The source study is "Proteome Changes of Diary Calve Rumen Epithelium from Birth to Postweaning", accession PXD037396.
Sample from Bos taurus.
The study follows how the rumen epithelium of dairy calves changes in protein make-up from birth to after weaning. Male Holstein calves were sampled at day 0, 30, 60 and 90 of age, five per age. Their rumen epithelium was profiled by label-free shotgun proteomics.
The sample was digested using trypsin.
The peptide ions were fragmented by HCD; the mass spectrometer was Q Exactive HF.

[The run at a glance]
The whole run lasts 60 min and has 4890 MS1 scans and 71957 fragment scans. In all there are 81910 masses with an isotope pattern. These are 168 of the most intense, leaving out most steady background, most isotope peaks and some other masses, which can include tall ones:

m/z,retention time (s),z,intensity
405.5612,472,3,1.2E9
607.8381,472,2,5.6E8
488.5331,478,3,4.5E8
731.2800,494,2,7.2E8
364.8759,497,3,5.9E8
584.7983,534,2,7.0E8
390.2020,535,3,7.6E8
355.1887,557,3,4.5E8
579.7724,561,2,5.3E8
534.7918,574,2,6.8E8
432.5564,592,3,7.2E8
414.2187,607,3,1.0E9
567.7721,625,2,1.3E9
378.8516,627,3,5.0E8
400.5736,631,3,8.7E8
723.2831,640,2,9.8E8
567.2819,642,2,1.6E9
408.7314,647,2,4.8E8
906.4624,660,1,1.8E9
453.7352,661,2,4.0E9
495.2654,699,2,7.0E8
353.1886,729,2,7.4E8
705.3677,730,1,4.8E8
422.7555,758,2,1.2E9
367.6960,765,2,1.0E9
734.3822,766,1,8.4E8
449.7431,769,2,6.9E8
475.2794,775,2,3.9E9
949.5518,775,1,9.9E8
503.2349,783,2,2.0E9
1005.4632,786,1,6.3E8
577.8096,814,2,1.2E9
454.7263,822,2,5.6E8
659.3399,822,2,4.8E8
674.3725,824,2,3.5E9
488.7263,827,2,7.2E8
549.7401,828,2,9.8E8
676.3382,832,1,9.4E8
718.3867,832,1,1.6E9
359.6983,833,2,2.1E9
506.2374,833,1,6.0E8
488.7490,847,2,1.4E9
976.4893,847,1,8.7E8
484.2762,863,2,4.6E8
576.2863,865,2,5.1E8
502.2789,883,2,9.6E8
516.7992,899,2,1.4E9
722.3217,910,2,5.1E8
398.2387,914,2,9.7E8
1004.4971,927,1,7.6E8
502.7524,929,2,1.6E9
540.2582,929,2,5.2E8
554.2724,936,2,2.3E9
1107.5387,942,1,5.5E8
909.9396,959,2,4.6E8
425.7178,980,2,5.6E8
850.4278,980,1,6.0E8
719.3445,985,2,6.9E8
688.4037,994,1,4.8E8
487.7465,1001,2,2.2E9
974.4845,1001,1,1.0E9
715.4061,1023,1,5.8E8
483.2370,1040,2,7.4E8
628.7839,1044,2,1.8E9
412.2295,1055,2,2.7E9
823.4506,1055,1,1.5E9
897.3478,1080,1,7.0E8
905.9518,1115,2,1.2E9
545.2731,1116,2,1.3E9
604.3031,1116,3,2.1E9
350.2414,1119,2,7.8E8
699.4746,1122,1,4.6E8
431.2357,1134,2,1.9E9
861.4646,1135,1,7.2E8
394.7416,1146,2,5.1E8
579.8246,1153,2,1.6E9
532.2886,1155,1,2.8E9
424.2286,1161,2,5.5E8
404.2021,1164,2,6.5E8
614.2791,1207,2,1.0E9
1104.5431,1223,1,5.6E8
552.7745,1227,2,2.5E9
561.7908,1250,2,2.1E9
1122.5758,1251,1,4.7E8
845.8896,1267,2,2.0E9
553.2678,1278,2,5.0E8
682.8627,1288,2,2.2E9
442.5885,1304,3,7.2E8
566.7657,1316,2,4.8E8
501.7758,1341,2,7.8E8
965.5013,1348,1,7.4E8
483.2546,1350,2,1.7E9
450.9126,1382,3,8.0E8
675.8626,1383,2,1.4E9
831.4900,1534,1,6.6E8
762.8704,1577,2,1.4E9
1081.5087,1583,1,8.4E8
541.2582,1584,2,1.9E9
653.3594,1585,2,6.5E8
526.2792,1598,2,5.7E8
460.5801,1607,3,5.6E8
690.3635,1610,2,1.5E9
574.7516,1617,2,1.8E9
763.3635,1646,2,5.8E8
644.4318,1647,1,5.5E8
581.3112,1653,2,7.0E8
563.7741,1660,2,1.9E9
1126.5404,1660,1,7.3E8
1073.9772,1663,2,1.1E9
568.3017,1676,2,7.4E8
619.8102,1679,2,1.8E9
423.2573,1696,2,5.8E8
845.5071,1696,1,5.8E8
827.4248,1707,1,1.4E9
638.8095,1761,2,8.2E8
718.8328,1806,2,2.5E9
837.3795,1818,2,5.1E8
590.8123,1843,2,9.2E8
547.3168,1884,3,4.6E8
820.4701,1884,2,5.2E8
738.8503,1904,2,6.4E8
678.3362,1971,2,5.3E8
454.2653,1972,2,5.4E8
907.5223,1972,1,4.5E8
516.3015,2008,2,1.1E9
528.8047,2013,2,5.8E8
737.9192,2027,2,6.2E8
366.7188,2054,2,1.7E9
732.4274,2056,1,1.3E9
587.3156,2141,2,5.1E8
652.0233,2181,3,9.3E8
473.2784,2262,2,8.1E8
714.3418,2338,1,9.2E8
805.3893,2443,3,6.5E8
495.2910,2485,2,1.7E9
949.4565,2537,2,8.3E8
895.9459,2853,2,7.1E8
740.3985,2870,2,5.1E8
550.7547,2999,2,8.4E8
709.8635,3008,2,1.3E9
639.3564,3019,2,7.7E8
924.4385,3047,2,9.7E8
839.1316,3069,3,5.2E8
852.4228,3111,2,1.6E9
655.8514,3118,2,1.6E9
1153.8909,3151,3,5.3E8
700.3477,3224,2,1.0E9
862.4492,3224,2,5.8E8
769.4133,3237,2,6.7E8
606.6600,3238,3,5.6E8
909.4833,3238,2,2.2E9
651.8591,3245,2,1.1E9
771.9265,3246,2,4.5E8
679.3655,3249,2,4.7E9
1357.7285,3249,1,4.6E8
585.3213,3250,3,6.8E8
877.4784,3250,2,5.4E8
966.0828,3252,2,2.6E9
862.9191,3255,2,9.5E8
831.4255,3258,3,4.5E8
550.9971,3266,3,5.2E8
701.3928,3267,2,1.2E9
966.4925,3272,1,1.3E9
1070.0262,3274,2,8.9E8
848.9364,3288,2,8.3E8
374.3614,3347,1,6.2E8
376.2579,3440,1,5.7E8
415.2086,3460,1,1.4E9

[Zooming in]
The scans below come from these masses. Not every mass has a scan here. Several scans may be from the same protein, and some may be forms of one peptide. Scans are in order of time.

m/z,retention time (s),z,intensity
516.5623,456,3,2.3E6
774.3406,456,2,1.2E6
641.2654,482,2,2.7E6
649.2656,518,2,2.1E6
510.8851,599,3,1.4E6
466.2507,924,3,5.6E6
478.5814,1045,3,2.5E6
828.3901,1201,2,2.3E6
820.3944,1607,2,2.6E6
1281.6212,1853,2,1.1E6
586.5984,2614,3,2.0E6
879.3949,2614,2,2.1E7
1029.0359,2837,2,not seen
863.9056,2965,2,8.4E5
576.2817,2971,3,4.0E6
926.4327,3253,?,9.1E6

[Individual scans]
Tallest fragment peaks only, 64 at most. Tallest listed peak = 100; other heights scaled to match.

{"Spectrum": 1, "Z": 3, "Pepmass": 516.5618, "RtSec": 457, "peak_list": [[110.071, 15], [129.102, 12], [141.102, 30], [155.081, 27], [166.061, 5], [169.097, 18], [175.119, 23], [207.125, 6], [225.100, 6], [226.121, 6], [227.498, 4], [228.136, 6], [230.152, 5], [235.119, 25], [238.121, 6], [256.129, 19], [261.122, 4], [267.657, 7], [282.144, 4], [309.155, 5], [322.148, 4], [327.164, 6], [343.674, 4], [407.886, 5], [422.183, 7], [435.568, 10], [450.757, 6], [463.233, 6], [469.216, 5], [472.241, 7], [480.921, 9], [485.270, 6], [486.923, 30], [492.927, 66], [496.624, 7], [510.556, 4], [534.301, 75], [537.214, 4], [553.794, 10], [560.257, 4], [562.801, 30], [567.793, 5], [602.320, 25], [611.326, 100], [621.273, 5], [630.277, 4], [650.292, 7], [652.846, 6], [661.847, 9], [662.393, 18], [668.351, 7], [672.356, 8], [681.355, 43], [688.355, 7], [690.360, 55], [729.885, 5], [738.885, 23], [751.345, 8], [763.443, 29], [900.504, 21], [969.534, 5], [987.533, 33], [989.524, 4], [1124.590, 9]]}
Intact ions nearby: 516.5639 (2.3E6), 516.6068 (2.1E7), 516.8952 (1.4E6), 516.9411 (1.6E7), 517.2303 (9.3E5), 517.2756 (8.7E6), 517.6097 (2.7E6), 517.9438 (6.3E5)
Leading candidate: C[+57.0215]KEGGQHTLDSC[+57.0215]R
Confidence: highly likely, 90%
Protein: Desmocollin-2 (DSC2, P33545)
Fragment ions:
- imm. H, 110.071
- y1, 175.119
- y3, 422.183
- prec-H2O^3, 510.556
- y4, 537.214
- y11-H2O^2, 621.273
- y11^2, 630.277
- y5, 650.292
- y6, 751.345

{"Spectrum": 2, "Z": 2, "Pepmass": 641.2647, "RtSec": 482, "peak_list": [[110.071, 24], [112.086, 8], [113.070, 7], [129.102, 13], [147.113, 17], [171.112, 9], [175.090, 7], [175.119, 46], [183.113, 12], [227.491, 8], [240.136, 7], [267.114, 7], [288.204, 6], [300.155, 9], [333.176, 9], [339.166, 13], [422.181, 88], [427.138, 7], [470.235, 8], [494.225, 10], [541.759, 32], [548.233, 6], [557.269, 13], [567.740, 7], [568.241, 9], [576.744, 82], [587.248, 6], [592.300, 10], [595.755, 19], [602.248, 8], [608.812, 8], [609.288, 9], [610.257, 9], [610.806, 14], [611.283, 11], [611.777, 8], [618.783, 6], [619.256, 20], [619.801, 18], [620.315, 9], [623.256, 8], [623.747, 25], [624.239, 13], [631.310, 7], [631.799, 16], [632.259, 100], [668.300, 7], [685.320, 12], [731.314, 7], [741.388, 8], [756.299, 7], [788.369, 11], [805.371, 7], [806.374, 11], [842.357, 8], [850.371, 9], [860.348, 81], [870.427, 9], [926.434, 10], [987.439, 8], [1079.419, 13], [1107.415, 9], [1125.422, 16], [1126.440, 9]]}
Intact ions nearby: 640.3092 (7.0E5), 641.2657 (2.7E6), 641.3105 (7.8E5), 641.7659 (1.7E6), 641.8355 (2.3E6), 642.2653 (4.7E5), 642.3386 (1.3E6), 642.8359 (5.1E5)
Leading candidate: unknown

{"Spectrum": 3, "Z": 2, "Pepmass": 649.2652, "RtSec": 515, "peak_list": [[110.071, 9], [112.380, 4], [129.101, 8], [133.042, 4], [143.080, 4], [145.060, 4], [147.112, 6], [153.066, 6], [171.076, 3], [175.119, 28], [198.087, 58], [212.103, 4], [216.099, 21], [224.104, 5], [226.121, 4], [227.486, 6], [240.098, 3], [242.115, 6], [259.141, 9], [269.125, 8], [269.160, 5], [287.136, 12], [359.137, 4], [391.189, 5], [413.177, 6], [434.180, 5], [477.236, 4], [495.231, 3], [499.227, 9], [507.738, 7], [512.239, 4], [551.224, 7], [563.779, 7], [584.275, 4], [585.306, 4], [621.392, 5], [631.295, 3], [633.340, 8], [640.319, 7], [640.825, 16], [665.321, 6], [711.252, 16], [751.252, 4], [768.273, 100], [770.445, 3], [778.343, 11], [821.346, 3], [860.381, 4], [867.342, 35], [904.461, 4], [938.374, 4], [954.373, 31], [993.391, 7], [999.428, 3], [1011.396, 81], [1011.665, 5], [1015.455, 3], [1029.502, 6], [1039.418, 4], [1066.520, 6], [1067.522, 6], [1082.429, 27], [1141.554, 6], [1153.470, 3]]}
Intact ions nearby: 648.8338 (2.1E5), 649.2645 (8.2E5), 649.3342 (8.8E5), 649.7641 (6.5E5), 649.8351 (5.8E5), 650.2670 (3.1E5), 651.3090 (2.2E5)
Leading candidate: GSAAGSVGC[+57.0215]C[+57.0215]SER
Confidence: almost certain, 99%
Protein: Desmocollin-2 (DSC2, P33545)
Fragment ions:
- imm. C(cam), 133.042
- int. AA, 143.080
- b2, 145.060
- y1, 175.119
- b3-H2O, 198.087
- b3, 216.099
- a4, 259.141
- b4-H2O, 269.125
- b4, 287.136
- y3, 391.189
- b6-H2O, 413.177
- y7^2, 434.180
- b7-H2O, 512.239
- y4, 551.224
- y5, 711.252
- y6-NH3, 751.252
- y6, 768.273
- y7, 867.342
- y8, 954.373
- y9-H2O, 993.391
- y9, 1011.396
- y10, 1082.429
- y11, 1153.470

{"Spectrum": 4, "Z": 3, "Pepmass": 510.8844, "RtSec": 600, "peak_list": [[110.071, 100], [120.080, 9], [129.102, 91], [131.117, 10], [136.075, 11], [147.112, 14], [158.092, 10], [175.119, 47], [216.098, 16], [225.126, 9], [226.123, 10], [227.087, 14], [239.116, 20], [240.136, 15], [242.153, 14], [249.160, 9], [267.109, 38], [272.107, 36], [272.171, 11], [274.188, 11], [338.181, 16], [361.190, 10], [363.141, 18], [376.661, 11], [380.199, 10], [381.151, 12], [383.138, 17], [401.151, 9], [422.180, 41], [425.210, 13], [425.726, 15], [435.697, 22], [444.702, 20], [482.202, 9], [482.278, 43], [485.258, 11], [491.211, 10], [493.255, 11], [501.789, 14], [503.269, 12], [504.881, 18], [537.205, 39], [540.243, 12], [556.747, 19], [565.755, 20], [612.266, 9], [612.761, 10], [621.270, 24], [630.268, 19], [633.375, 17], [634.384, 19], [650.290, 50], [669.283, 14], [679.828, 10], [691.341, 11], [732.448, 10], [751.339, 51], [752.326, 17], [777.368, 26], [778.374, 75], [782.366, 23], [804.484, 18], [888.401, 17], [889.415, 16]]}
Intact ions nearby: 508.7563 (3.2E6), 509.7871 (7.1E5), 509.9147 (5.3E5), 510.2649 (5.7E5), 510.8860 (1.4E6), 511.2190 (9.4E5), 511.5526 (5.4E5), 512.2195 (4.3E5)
Compared with scan 1, the neutral mass is about 17.03 Da lighter. The peaks in common include that scan's y1, y3, y4, y5, y6 and y11^2.
Leading candidate: C[+39.9949]KEGGQHTLDSC[+57.0215]R
Confidence: more likely than not, 75%
Protein: Desmocollin-2 (DSC2, P33545), if the peptide is right
Fragment ions:
- imm. H, 110.071
- y1-NH3, 158.092
- y1, 175.119
- int. HT, 239.116
- b2, 272.107
- b3-H2O, 383.138
- b3, 401.151
- y3, 422.180
- y7-H2O^2, 435.697
- y7^2, 444.702
- prec-H2O^3, 504.881
- y4, 537.205
- y10-H2O^2, 556.747
- y10^2, 565.755
- y11-H2O^2, 621.270
- y11^2, 630.268
- y5, 650.290
- y6, 751.339
- y7, 888.401

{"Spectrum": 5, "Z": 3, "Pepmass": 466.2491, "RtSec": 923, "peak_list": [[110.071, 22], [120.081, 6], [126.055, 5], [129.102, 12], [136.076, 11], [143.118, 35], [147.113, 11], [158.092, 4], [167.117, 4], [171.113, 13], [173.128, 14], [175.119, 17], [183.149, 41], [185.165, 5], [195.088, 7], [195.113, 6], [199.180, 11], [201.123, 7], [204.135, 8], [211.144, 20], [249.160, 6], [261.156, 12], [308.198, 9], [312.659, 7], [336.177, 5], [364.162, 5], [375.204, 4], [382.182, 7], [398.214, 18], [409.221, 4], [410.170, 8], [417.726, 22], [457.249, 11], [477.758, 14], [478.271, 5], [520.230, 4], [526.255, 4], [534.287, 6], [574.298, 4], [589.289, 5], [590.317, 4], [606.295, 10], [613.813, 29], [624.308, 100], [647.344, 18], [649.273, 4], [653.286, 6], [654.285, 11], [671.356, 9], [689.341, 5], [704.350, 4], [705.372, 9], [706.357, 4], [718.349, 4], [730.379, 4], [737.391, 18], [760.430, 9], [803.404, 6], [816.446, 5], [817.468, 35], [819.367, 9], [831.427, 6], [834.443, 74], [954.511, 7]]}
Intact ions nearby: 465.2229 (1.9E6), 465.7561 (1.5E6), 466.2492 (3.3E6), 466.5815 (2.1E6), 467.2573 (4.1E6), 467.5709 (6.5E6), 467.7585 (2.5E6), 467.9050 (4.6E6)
Leading candidate: AVGGSAHGIGGTLGSR
Confidence: highly likely, 90%
Protein: Desmocollin-2 (DSC2, P33545)
Fragment ions:
- imm. H, 110.071
- a2, 143.118
- y1-NH3, 158.092
- b2, 171.113
- y1, 175.119
- y10^2, 477.758
- y14^2, 613.813
- y7, 647.344
- y8, 760.430
- y10, 954.511

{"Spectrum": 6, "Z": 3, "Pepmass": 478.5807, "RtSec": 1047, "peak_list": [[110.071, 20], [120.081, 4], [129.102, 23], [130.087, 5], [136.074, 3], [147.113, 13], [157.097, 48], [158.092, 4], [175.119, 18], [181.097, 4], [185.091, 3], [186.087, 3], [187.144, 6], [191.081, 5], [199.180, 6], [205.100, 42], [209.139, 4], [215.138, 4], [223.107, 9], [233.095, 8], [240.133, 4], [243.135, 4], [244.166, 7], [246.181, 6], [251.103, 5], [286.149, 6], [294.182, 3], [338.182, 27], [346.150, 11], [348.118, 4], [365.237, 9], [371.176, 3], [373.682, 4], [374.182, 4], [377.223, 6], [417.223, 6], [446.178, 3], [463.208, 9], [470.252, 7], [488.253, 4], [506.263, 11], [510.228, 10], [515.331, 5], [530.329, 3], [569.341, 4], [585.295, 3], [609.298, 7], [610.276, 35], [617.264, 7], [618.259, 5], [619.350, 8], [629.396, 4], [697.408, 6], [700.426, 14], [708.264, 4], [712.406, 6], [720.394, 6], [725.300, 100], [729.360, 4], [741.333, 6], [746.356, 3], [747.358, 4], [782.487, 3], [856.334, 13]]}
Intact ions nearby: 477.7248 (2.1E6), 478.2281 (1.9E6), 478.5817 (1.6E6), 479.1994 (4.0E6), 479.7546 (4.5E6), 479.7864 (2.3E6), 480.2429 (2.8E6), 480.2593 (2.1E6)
Leading candidate: VKN[+0.9840]GGQETIEMVK
Confidence: more likely than not, 80%
Protein: Desmocollin-2 (DSC2, P33545), if the peptide is right
Fragment ions:
- y1-H2O, 129.102
- y1-NH3, 130.087
- y1, 147.113
- y2, 246.181
- y3, 377.223
- y4-H2O, 488.253
- y4, 506.263
- b6, 585.295
- y5, 619.350
- y6, 720.394

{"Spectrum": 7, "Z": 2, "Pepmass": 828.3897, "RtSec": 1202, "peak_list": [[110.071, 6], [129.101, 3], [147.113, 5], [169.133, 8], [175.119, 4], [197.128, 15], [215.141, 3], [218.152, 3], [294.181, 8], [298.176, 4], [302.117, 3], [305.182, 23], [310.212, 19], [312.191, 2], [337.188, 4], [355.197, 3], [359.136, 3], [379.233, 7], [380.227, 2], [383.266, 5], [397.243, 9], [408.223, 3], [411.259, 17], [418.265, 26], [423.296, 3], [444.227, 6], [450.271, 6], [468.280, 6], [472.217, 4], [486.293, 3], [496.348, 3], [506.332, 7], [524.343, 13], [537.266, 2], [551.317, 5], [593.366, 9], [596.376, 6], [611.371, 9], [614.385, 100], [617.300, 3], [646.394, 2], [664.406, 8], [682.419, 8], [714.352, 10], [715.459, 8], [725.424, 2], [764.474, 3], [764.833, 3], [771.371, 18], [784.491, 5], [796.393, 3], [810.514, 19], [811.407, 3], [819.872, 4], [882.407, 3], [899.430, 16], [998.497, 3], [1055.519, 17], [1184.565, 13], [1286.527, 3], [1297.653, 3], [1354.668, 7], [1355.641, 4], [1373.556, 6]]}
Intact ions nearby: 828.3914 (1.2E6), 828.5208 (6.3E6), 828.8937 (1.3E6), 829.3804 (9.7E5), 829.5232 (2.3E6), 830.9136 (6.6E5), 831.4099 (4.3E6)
Leading candidate: GPM[+15.9949]GLEGVQGPP[+15.9949]GSQGR
Confidence: about even, 55%
Next best: GP[+15.9949]MGLEGVQGPP[+15.9949]GSQGR, less likely, 15%
Localization is not certain.
Protein: Collagen type IV alpha 6 chain (COL4A6, F1MJY9), if the peptide is right
Fragment ions for the first candidate:
- y1, 175.119
- b3, 302.117
- b4, 359.136
- b5-CH4SO, 408.223
- a5, 444.227
- b5, 472.217
- b6-CH4SO, 537.266
- y6, 617.300
- y7, 714.352
- y8, 771.371
- prec-CH4SO^2, 796.393
- prec-NH3^2, 819.872
- y9-NH3, 882.407
- y9, 899.430
- y10, 998.497
- y11, 1055.519
- y12, 1184.565
- y13, 1297.653
- y14, 1354.668

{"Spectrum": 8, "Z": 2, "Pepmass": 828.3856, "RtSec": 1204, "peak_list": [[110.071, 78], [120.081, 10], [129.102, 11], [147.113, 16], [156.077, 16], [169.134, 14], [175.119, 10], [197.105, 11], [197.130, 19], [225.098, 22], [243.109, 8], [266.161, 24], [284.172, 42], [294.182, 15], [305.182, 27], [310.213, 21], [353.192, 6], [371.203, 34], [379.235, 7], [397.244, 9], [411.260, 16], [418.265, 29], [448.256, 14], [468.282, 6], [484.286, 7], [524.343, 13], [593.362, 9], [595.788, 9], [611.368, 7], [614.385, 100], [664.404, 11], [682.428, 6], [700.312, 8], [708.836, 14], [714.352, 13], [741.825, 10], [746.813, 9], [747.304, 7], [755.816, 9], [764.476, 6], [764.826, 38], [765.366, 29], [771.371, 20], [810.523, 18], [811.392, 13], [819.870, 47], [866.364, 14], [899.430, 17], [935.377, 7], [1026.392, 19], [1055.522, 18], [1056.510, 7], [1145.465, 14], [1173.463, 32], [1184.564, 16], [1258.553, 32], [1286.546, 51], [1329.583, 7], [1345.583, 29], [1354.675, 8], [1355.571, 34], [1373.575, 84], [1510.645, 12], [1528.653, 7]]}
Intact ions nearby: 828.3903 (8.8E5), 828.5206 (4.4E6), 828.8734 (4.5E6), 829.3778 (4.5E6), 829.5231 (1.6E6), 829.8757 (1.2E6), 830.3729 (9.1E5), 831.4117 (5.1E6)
Leading candidate: GPM[+15.9949]GLEGVQGPP[+15.9949]GSQGR
Confidence: less likely, 25%
Next best: GP[+15.9949]MGLEGVQGPP[+15.9949]GSQGR, less likely, 10%
Localization is not certain.
Protein: Collagen type IV alpha 6 chain (COL4A6, F1MJY9), if the peptide is right
Fragment ions for the first candidate:
- y1, 175.119
- y7, 714.352
- y8, 771.371
- y9, 899.430
- y11, 1055.522
- y12, 1184.564
- y14, 1354.675

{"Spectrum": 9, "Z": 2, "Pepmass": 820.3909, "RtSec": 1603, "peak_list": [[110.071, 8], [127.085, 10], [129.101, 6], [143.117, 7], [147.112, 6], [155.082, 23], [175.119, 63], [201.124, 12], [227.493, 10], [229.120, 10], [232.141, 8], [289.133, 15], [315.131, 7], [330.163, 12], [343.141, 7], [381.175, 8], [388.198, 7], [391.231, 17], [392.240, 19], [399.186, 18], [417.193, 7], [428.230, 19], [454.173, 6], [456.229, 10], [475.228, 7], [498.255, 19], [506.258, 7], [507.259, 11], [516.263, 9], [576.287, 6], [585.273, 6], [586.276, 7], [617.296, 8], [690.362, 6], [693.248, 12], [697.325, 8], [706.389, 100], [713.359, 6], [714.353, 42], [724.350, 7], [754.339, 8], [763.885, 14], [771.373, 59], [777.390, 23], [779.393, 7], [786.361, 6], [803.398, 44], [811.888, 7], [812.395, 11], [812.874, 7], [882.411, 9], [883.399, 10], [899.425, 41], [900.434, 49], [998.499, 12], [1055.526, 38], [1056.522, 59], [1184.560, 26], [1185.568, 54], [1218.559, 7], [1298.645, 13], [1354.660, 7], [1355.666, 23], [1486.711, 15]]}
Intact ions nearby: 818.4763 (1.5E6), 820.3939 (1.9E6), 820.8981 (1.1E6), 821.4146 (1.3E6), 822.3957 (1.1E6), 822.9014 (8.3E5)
Leading candidate: GPMGLEGVQGPP[+15.9949]GSQGR
Confidence: more likely than not, 70%
Protein: Collagen type IV alpha 6 chain (COL4A6, F1MJY9), if the peptide is right
Fragment ions:
- a2, 127.085
- b2, 155.082
- y1, 175.119
- y2, 232.141
- b4, 343.141
- a5, 428.230
- b5, 456.229
- b6, 585.273
- y6, 617.296
- y7-NH3, 697.325
- y7, 714.353
- y8-NH3, 754.339
- y8, 771.373
- prec-NH3^2, 811.888
- prec-NH3^2 iso1, 812.395
- y9-NH3, 882.411
- y9, 899.425
- y10, 998.499
- y11, 1055.526
- y12, 1184.560
- y14, 1354.660

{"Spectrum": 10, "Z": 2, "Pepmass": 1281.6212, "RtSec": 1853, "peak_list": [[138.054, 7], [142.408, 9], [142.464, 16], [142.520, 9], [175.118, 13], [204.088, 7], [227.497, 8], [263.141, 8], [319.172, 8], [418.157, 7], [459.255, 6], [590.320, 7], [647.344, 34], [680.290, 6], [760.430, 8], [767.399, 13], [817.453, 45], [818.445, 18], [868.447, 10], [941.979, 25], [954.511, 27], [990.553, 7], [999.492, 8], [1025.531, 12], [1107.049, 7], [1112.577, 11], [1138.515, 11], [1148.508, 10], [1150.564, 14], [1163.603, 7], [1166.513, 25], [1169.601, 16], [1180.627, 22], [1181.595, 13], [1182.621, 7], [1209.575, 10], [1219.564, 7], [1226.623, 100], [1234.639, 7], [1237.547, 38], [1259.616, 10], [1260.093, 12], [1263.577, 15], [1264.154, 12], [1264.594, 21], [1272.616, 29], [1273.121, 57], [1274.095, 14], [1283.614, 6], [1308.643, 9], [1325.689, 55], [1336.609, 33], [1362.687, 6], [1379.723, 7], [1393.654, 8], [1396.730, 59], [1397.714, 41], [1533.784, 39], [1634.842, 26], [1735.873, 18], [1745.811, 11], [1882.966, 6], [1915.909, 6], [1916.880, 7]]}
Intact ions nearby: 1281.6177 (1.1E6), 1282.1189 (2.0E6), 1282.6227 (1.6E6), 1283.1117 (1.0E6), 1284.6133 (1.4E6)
Relative to scan 5, the neutral mass is about 1165.50 Da heavier. The peaks in common include scan 5's y1, y7, y8 and y10. Moved by the same mass: that scan's b2 to 1336.609 (b12 here).
Leading candidate: VYSTNDFTTHAVGGSAHGIGGTLGSR
Confidence: almost certain, 99%
Protein: Desmocollin-2 (DSC2, P33545)
Fragment ions:
- y1, 175.118
- b2, 263.141
- y3, 319.172
- int. STND, 418.157
- y6, 590.320
- y7, 647.344
- b6, 680.290
- y8, 760.430
- y17^2, 767.399
- y9, 817.453
- y19^2, 868.447
- y20^2, 941.979
- y10, 954.511
- y21^2, 999.492
- y23^2, 1107.049
- y12, 1112.577
- a10, 1138.515
- b10-H2O, 1148.508
- y24^2, 1150.564
- b10, 1166.513
- y13, 1169.601
- y14, 1226.623
- b11, 1237.547
- prec-H2O^2, 1272.616
- prec-NH3^2, 1273.121
- y15, 1325.689
- b12, 1336.609
- y16-NH3, 1379.723
- b13, 1393.654
- y16, 1396.730
- y17, 1533.784
- y18, 1634.842
- y19, 1735.873
- b17, 1745.811
- y20, 1882.966
- b19, 1915.909

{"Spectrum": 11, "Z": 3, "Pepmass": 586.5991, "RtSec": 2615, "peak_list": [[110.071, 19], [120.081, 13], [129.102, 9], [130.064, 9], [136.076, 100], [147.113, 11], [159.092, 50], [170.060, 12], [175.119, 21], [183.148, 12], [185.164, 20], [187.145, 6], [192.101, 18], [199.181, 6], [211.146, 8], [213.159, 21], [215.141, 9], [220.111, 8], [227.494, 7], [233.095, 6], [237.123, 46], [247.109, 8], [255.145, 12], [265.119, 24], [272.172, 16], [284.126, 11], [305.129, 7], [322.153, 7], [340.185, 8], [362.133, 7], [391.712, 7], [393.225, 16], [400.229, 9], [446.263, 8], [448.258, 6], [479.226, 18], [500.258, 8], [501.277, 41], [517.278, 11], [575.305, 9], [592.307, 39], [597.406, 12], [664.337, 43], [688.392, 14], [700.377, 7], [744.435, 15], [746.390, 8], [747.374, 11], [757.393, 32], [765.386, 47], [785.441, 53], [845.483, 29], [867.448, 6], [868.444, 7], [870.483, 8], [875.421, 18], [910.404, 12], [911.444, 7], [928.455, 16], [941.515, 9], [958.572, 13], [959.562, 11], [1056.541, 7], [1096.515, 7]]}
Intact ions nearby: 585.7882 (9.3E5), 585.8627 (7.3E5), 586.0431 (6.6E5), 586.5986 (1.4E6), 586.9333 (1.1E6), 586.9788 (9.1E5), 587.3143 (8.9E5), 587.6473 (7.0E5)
Leading candidate: YTYSEWYTYTQPR
Confidence: almost certain, 99%
Protein: Desmocollin-2 (DSC2, P33545)
Fragment ions:
- imm. Y, 136.076
- imm. W, 159.092
- y1, 175.119
- a2, 237.123
- b2-H2O, 247.109
- y2-NH3, 255.145
- b2, 265.119
- y2, 272.172
- y3, 400.229
- y4, 501.277
- y5, 664.337
- y6-H2O, 747.374
- y6, 765.386
- y7, 928.455
- y8-H2O, 1096.515

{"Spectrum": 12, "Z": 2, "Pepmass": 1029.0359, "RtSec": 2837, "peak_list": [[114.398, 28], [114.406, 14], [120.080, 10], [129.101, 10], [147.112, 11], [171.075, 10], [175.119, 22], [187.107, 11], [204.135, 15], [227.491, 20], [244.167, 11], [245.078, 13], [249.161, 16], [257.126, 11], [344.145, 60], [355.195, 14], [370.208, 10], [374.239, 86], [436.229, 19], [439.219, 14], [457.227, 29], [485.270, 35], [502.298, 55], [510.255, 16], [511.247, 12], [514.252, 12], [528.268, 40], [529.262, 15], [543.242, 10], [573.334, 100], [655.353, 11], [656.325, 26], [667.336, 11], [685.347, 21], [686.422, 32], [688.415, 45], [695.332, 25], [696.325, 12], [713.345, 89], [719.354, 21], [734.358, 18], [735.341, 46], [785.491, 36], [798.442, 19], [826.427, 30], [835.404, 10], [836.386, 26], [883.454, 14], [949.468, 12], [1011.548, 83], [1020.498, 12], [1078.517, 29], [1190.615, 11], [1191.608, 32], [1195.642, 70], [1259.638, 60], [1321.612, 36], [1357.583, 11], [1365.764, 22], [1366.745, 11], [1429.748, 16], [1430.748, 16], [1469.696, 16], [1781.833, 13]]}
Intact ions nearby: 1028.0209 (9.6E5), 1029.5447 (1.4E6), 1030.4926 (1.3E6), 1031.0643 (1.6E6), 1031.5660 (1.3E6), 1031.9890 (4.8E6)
Leading candidate: none found

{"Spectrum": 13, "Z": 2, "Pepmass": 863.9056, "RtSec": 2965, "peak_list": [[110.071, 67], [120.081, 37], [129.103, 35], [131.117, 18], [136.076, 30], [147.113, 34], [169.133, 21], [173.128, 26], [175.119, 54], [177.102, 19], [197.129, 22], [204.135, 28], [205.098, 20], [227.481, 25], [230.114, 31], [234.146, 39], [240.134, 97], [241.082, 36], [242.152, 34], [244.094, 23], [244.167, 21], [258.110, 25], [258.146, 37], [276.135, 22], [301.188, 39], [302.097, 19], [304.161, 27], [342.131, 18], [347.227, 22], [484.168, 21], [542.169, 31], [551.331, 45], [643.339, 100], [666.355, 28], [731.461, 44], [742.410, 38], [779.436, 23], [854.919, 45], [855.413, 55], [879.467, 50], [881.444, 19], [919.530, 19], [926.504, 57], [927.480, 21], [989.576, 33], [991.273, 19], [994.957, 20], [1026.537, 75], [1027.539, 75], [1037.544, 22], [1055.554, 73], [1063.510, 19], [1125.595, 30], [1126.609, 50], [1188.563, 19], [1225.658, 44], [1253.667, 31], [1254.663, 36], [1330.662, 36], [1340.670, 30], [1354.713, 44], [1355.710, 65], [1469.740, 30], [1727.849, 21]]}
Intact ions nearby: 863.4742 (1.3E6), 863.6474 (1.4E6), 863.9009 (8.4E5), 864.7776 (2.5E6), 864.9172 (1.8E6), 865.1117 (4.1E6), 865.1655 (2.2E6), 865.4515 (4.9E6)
Leading candidate: QEEDGLEFLDHLGPK
Confidence: highly likely, 90%
Protein: Desmocollin-2 (DSC2, P33545)
Fragment ions:
- imm. H, 110.071
- imm. F, 120.081
- y1-H2O, 129.103
- y1, 147.113
- a2, 230.114
- b2-NH3, 241.082
- y2, 244.167
- b2, 258.110
- y3, 301.188
- int. EDG, 302.097
- b4-H2O, 484.168
- b5-NH3, 542.169
- y5, 551.331
- y6, 666.355
- y7, 779.436
- prec-H2O^2, 854.919
- prec-NH3^2, 855.413
- y8, 926.504
- y9-H2O, 1037.544
- y9, 1055.554
- y11, 1225.658
- y12, 1340.670
- y13, 1469.740

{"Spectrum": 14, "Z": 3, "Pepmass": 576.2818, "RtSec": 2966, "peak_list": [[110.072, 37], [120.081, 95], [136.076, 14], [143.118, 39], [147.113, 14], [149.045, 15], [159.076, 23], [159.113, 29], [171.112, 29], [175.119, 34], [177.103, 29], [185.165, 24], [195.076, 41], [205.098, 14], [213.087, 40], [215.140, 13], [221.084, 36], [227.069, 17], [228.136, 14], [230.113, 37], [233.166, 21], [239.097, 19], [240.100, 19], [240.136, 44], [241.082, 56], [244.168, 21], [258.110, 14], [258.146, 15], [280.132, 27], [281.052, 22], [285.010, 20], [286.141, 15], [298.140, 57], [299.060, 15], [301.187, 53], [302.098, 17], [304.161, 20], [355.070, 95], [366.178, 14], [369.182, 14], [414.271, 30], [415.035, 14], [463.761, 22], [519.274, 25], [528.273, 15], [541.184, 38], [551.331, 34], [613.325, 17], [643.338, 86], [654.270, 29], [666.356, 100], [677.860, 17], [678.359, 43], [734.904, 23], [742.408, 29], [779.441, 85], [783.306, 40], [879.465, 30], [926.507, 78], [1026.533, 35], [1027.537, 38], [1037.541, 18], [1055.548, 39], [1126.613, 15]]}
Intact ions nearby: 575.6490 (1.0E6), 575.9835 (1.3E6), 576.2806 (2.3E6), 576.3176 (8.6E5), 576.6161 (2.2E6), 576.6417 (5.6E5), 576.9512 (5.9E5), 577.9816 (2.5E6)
Same neutral mass as scan 13, at another charge and at about the same time. Recurring here: that scan's y1, y2, y3, y5, y6, y7, y8 and y9.
Leading candidate: QEEDGLEFLDHLGPK
Confidence: almost certain, 99%
Protein: Desmocollin-2 (DSC2, P33545)
Fragment ions:
- imm. H, 110.072
- imm. F, 120.081
- int. GL-CO, 143.118
- y1, 147.113
- int. GL, 171.112
- a2, 230.113
- b2-H2O, 240.100
- b2-NH3, 241.082
- y2, 244.168
- b2, 258.110
- int. DGL, 286.141
- y3, 301.187
- int. EDG, 302.098
- int. LDH, 366.178
- y4, 414.271
- y8^2, 463.761
- y9-H2O^2, 519.274
- y9^2, 528.273
- b5-H2O, 541.184
- y5, 551.331
- y11^2, 613.325
- b6-H2O, 654.270
- y6, 666.356
- y7, 779.441
- b7-H2O, 783.306
- y8, 926.507
- y9-H2O, 1037.541
- y9, 1055.548
Probable second peptide in the scan: ASVITQVFHVPLEER, charge 3, m/z 575.65; its peaks: b2 159.076, y1 175.119, b3 258.146, y2 304.161, y5 643.338, y6 742.408, y7 879.465, y8 1026.533

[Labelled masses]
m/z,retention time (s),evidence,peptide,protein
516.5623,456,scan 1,C[+57.0215]KEGGQHTLDSC[+57.0215]R,DSC2
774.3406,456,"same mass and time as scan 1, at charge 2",C[+57.0215]KEGGQHTLDSC[+57.0215]R,DSC2
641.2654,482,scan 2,not assigned,-
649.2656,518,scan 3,GSAAGSVGC[+57.0215]C[+57.0215]SER,DSC2
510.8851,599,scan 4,C[+39.9949]KEGGQHTLDSC[+57.0215]R (uncertain),"DSC2, if the peptide is right"
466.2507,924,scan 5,AVGGSAHGIGGTLGSR,DSC2
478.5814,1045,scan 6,VKN[+0.9840]GGQETIEMVK (uncertain),"DSC2, if the peptide is right"
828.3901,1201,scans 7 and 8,GPM[+15.9949]GLEGVQGPP[+15.9949]GSQGR (uncertain),"COL4A6, if the peptide is right"
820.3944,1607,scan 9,GPMGLEGVQGPP[+15.9949]GSQGR (uncertain),"COL4A6, if the peptide is right"
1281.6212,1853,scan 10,VYSTNDFTTHAVGGSAHGIGGTLGSR,DSC2
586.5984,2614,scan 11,YTYSEWYTYTQPR,DSC2
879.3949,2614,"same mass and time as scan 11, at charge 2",YTYSEWYTYTQPR,DSC2
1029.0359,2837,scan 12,not assigned,-
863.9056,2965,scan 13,QEEDGLEFLDHLGPK,DSC2
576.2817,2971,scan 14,QEEDGLEFLDHLGPK,DSC2
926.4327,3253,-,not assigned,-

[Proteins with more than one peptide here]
- Scans 1, 3, 5, 10, 11, 13 and 14: 6 peptides of Desmocollin-2 (DSC2, P33545). These scans cover residues 701-726, 760-772, 783-795 and 825-852 of its 863 residues. Scans 4 and 6 may belong here too.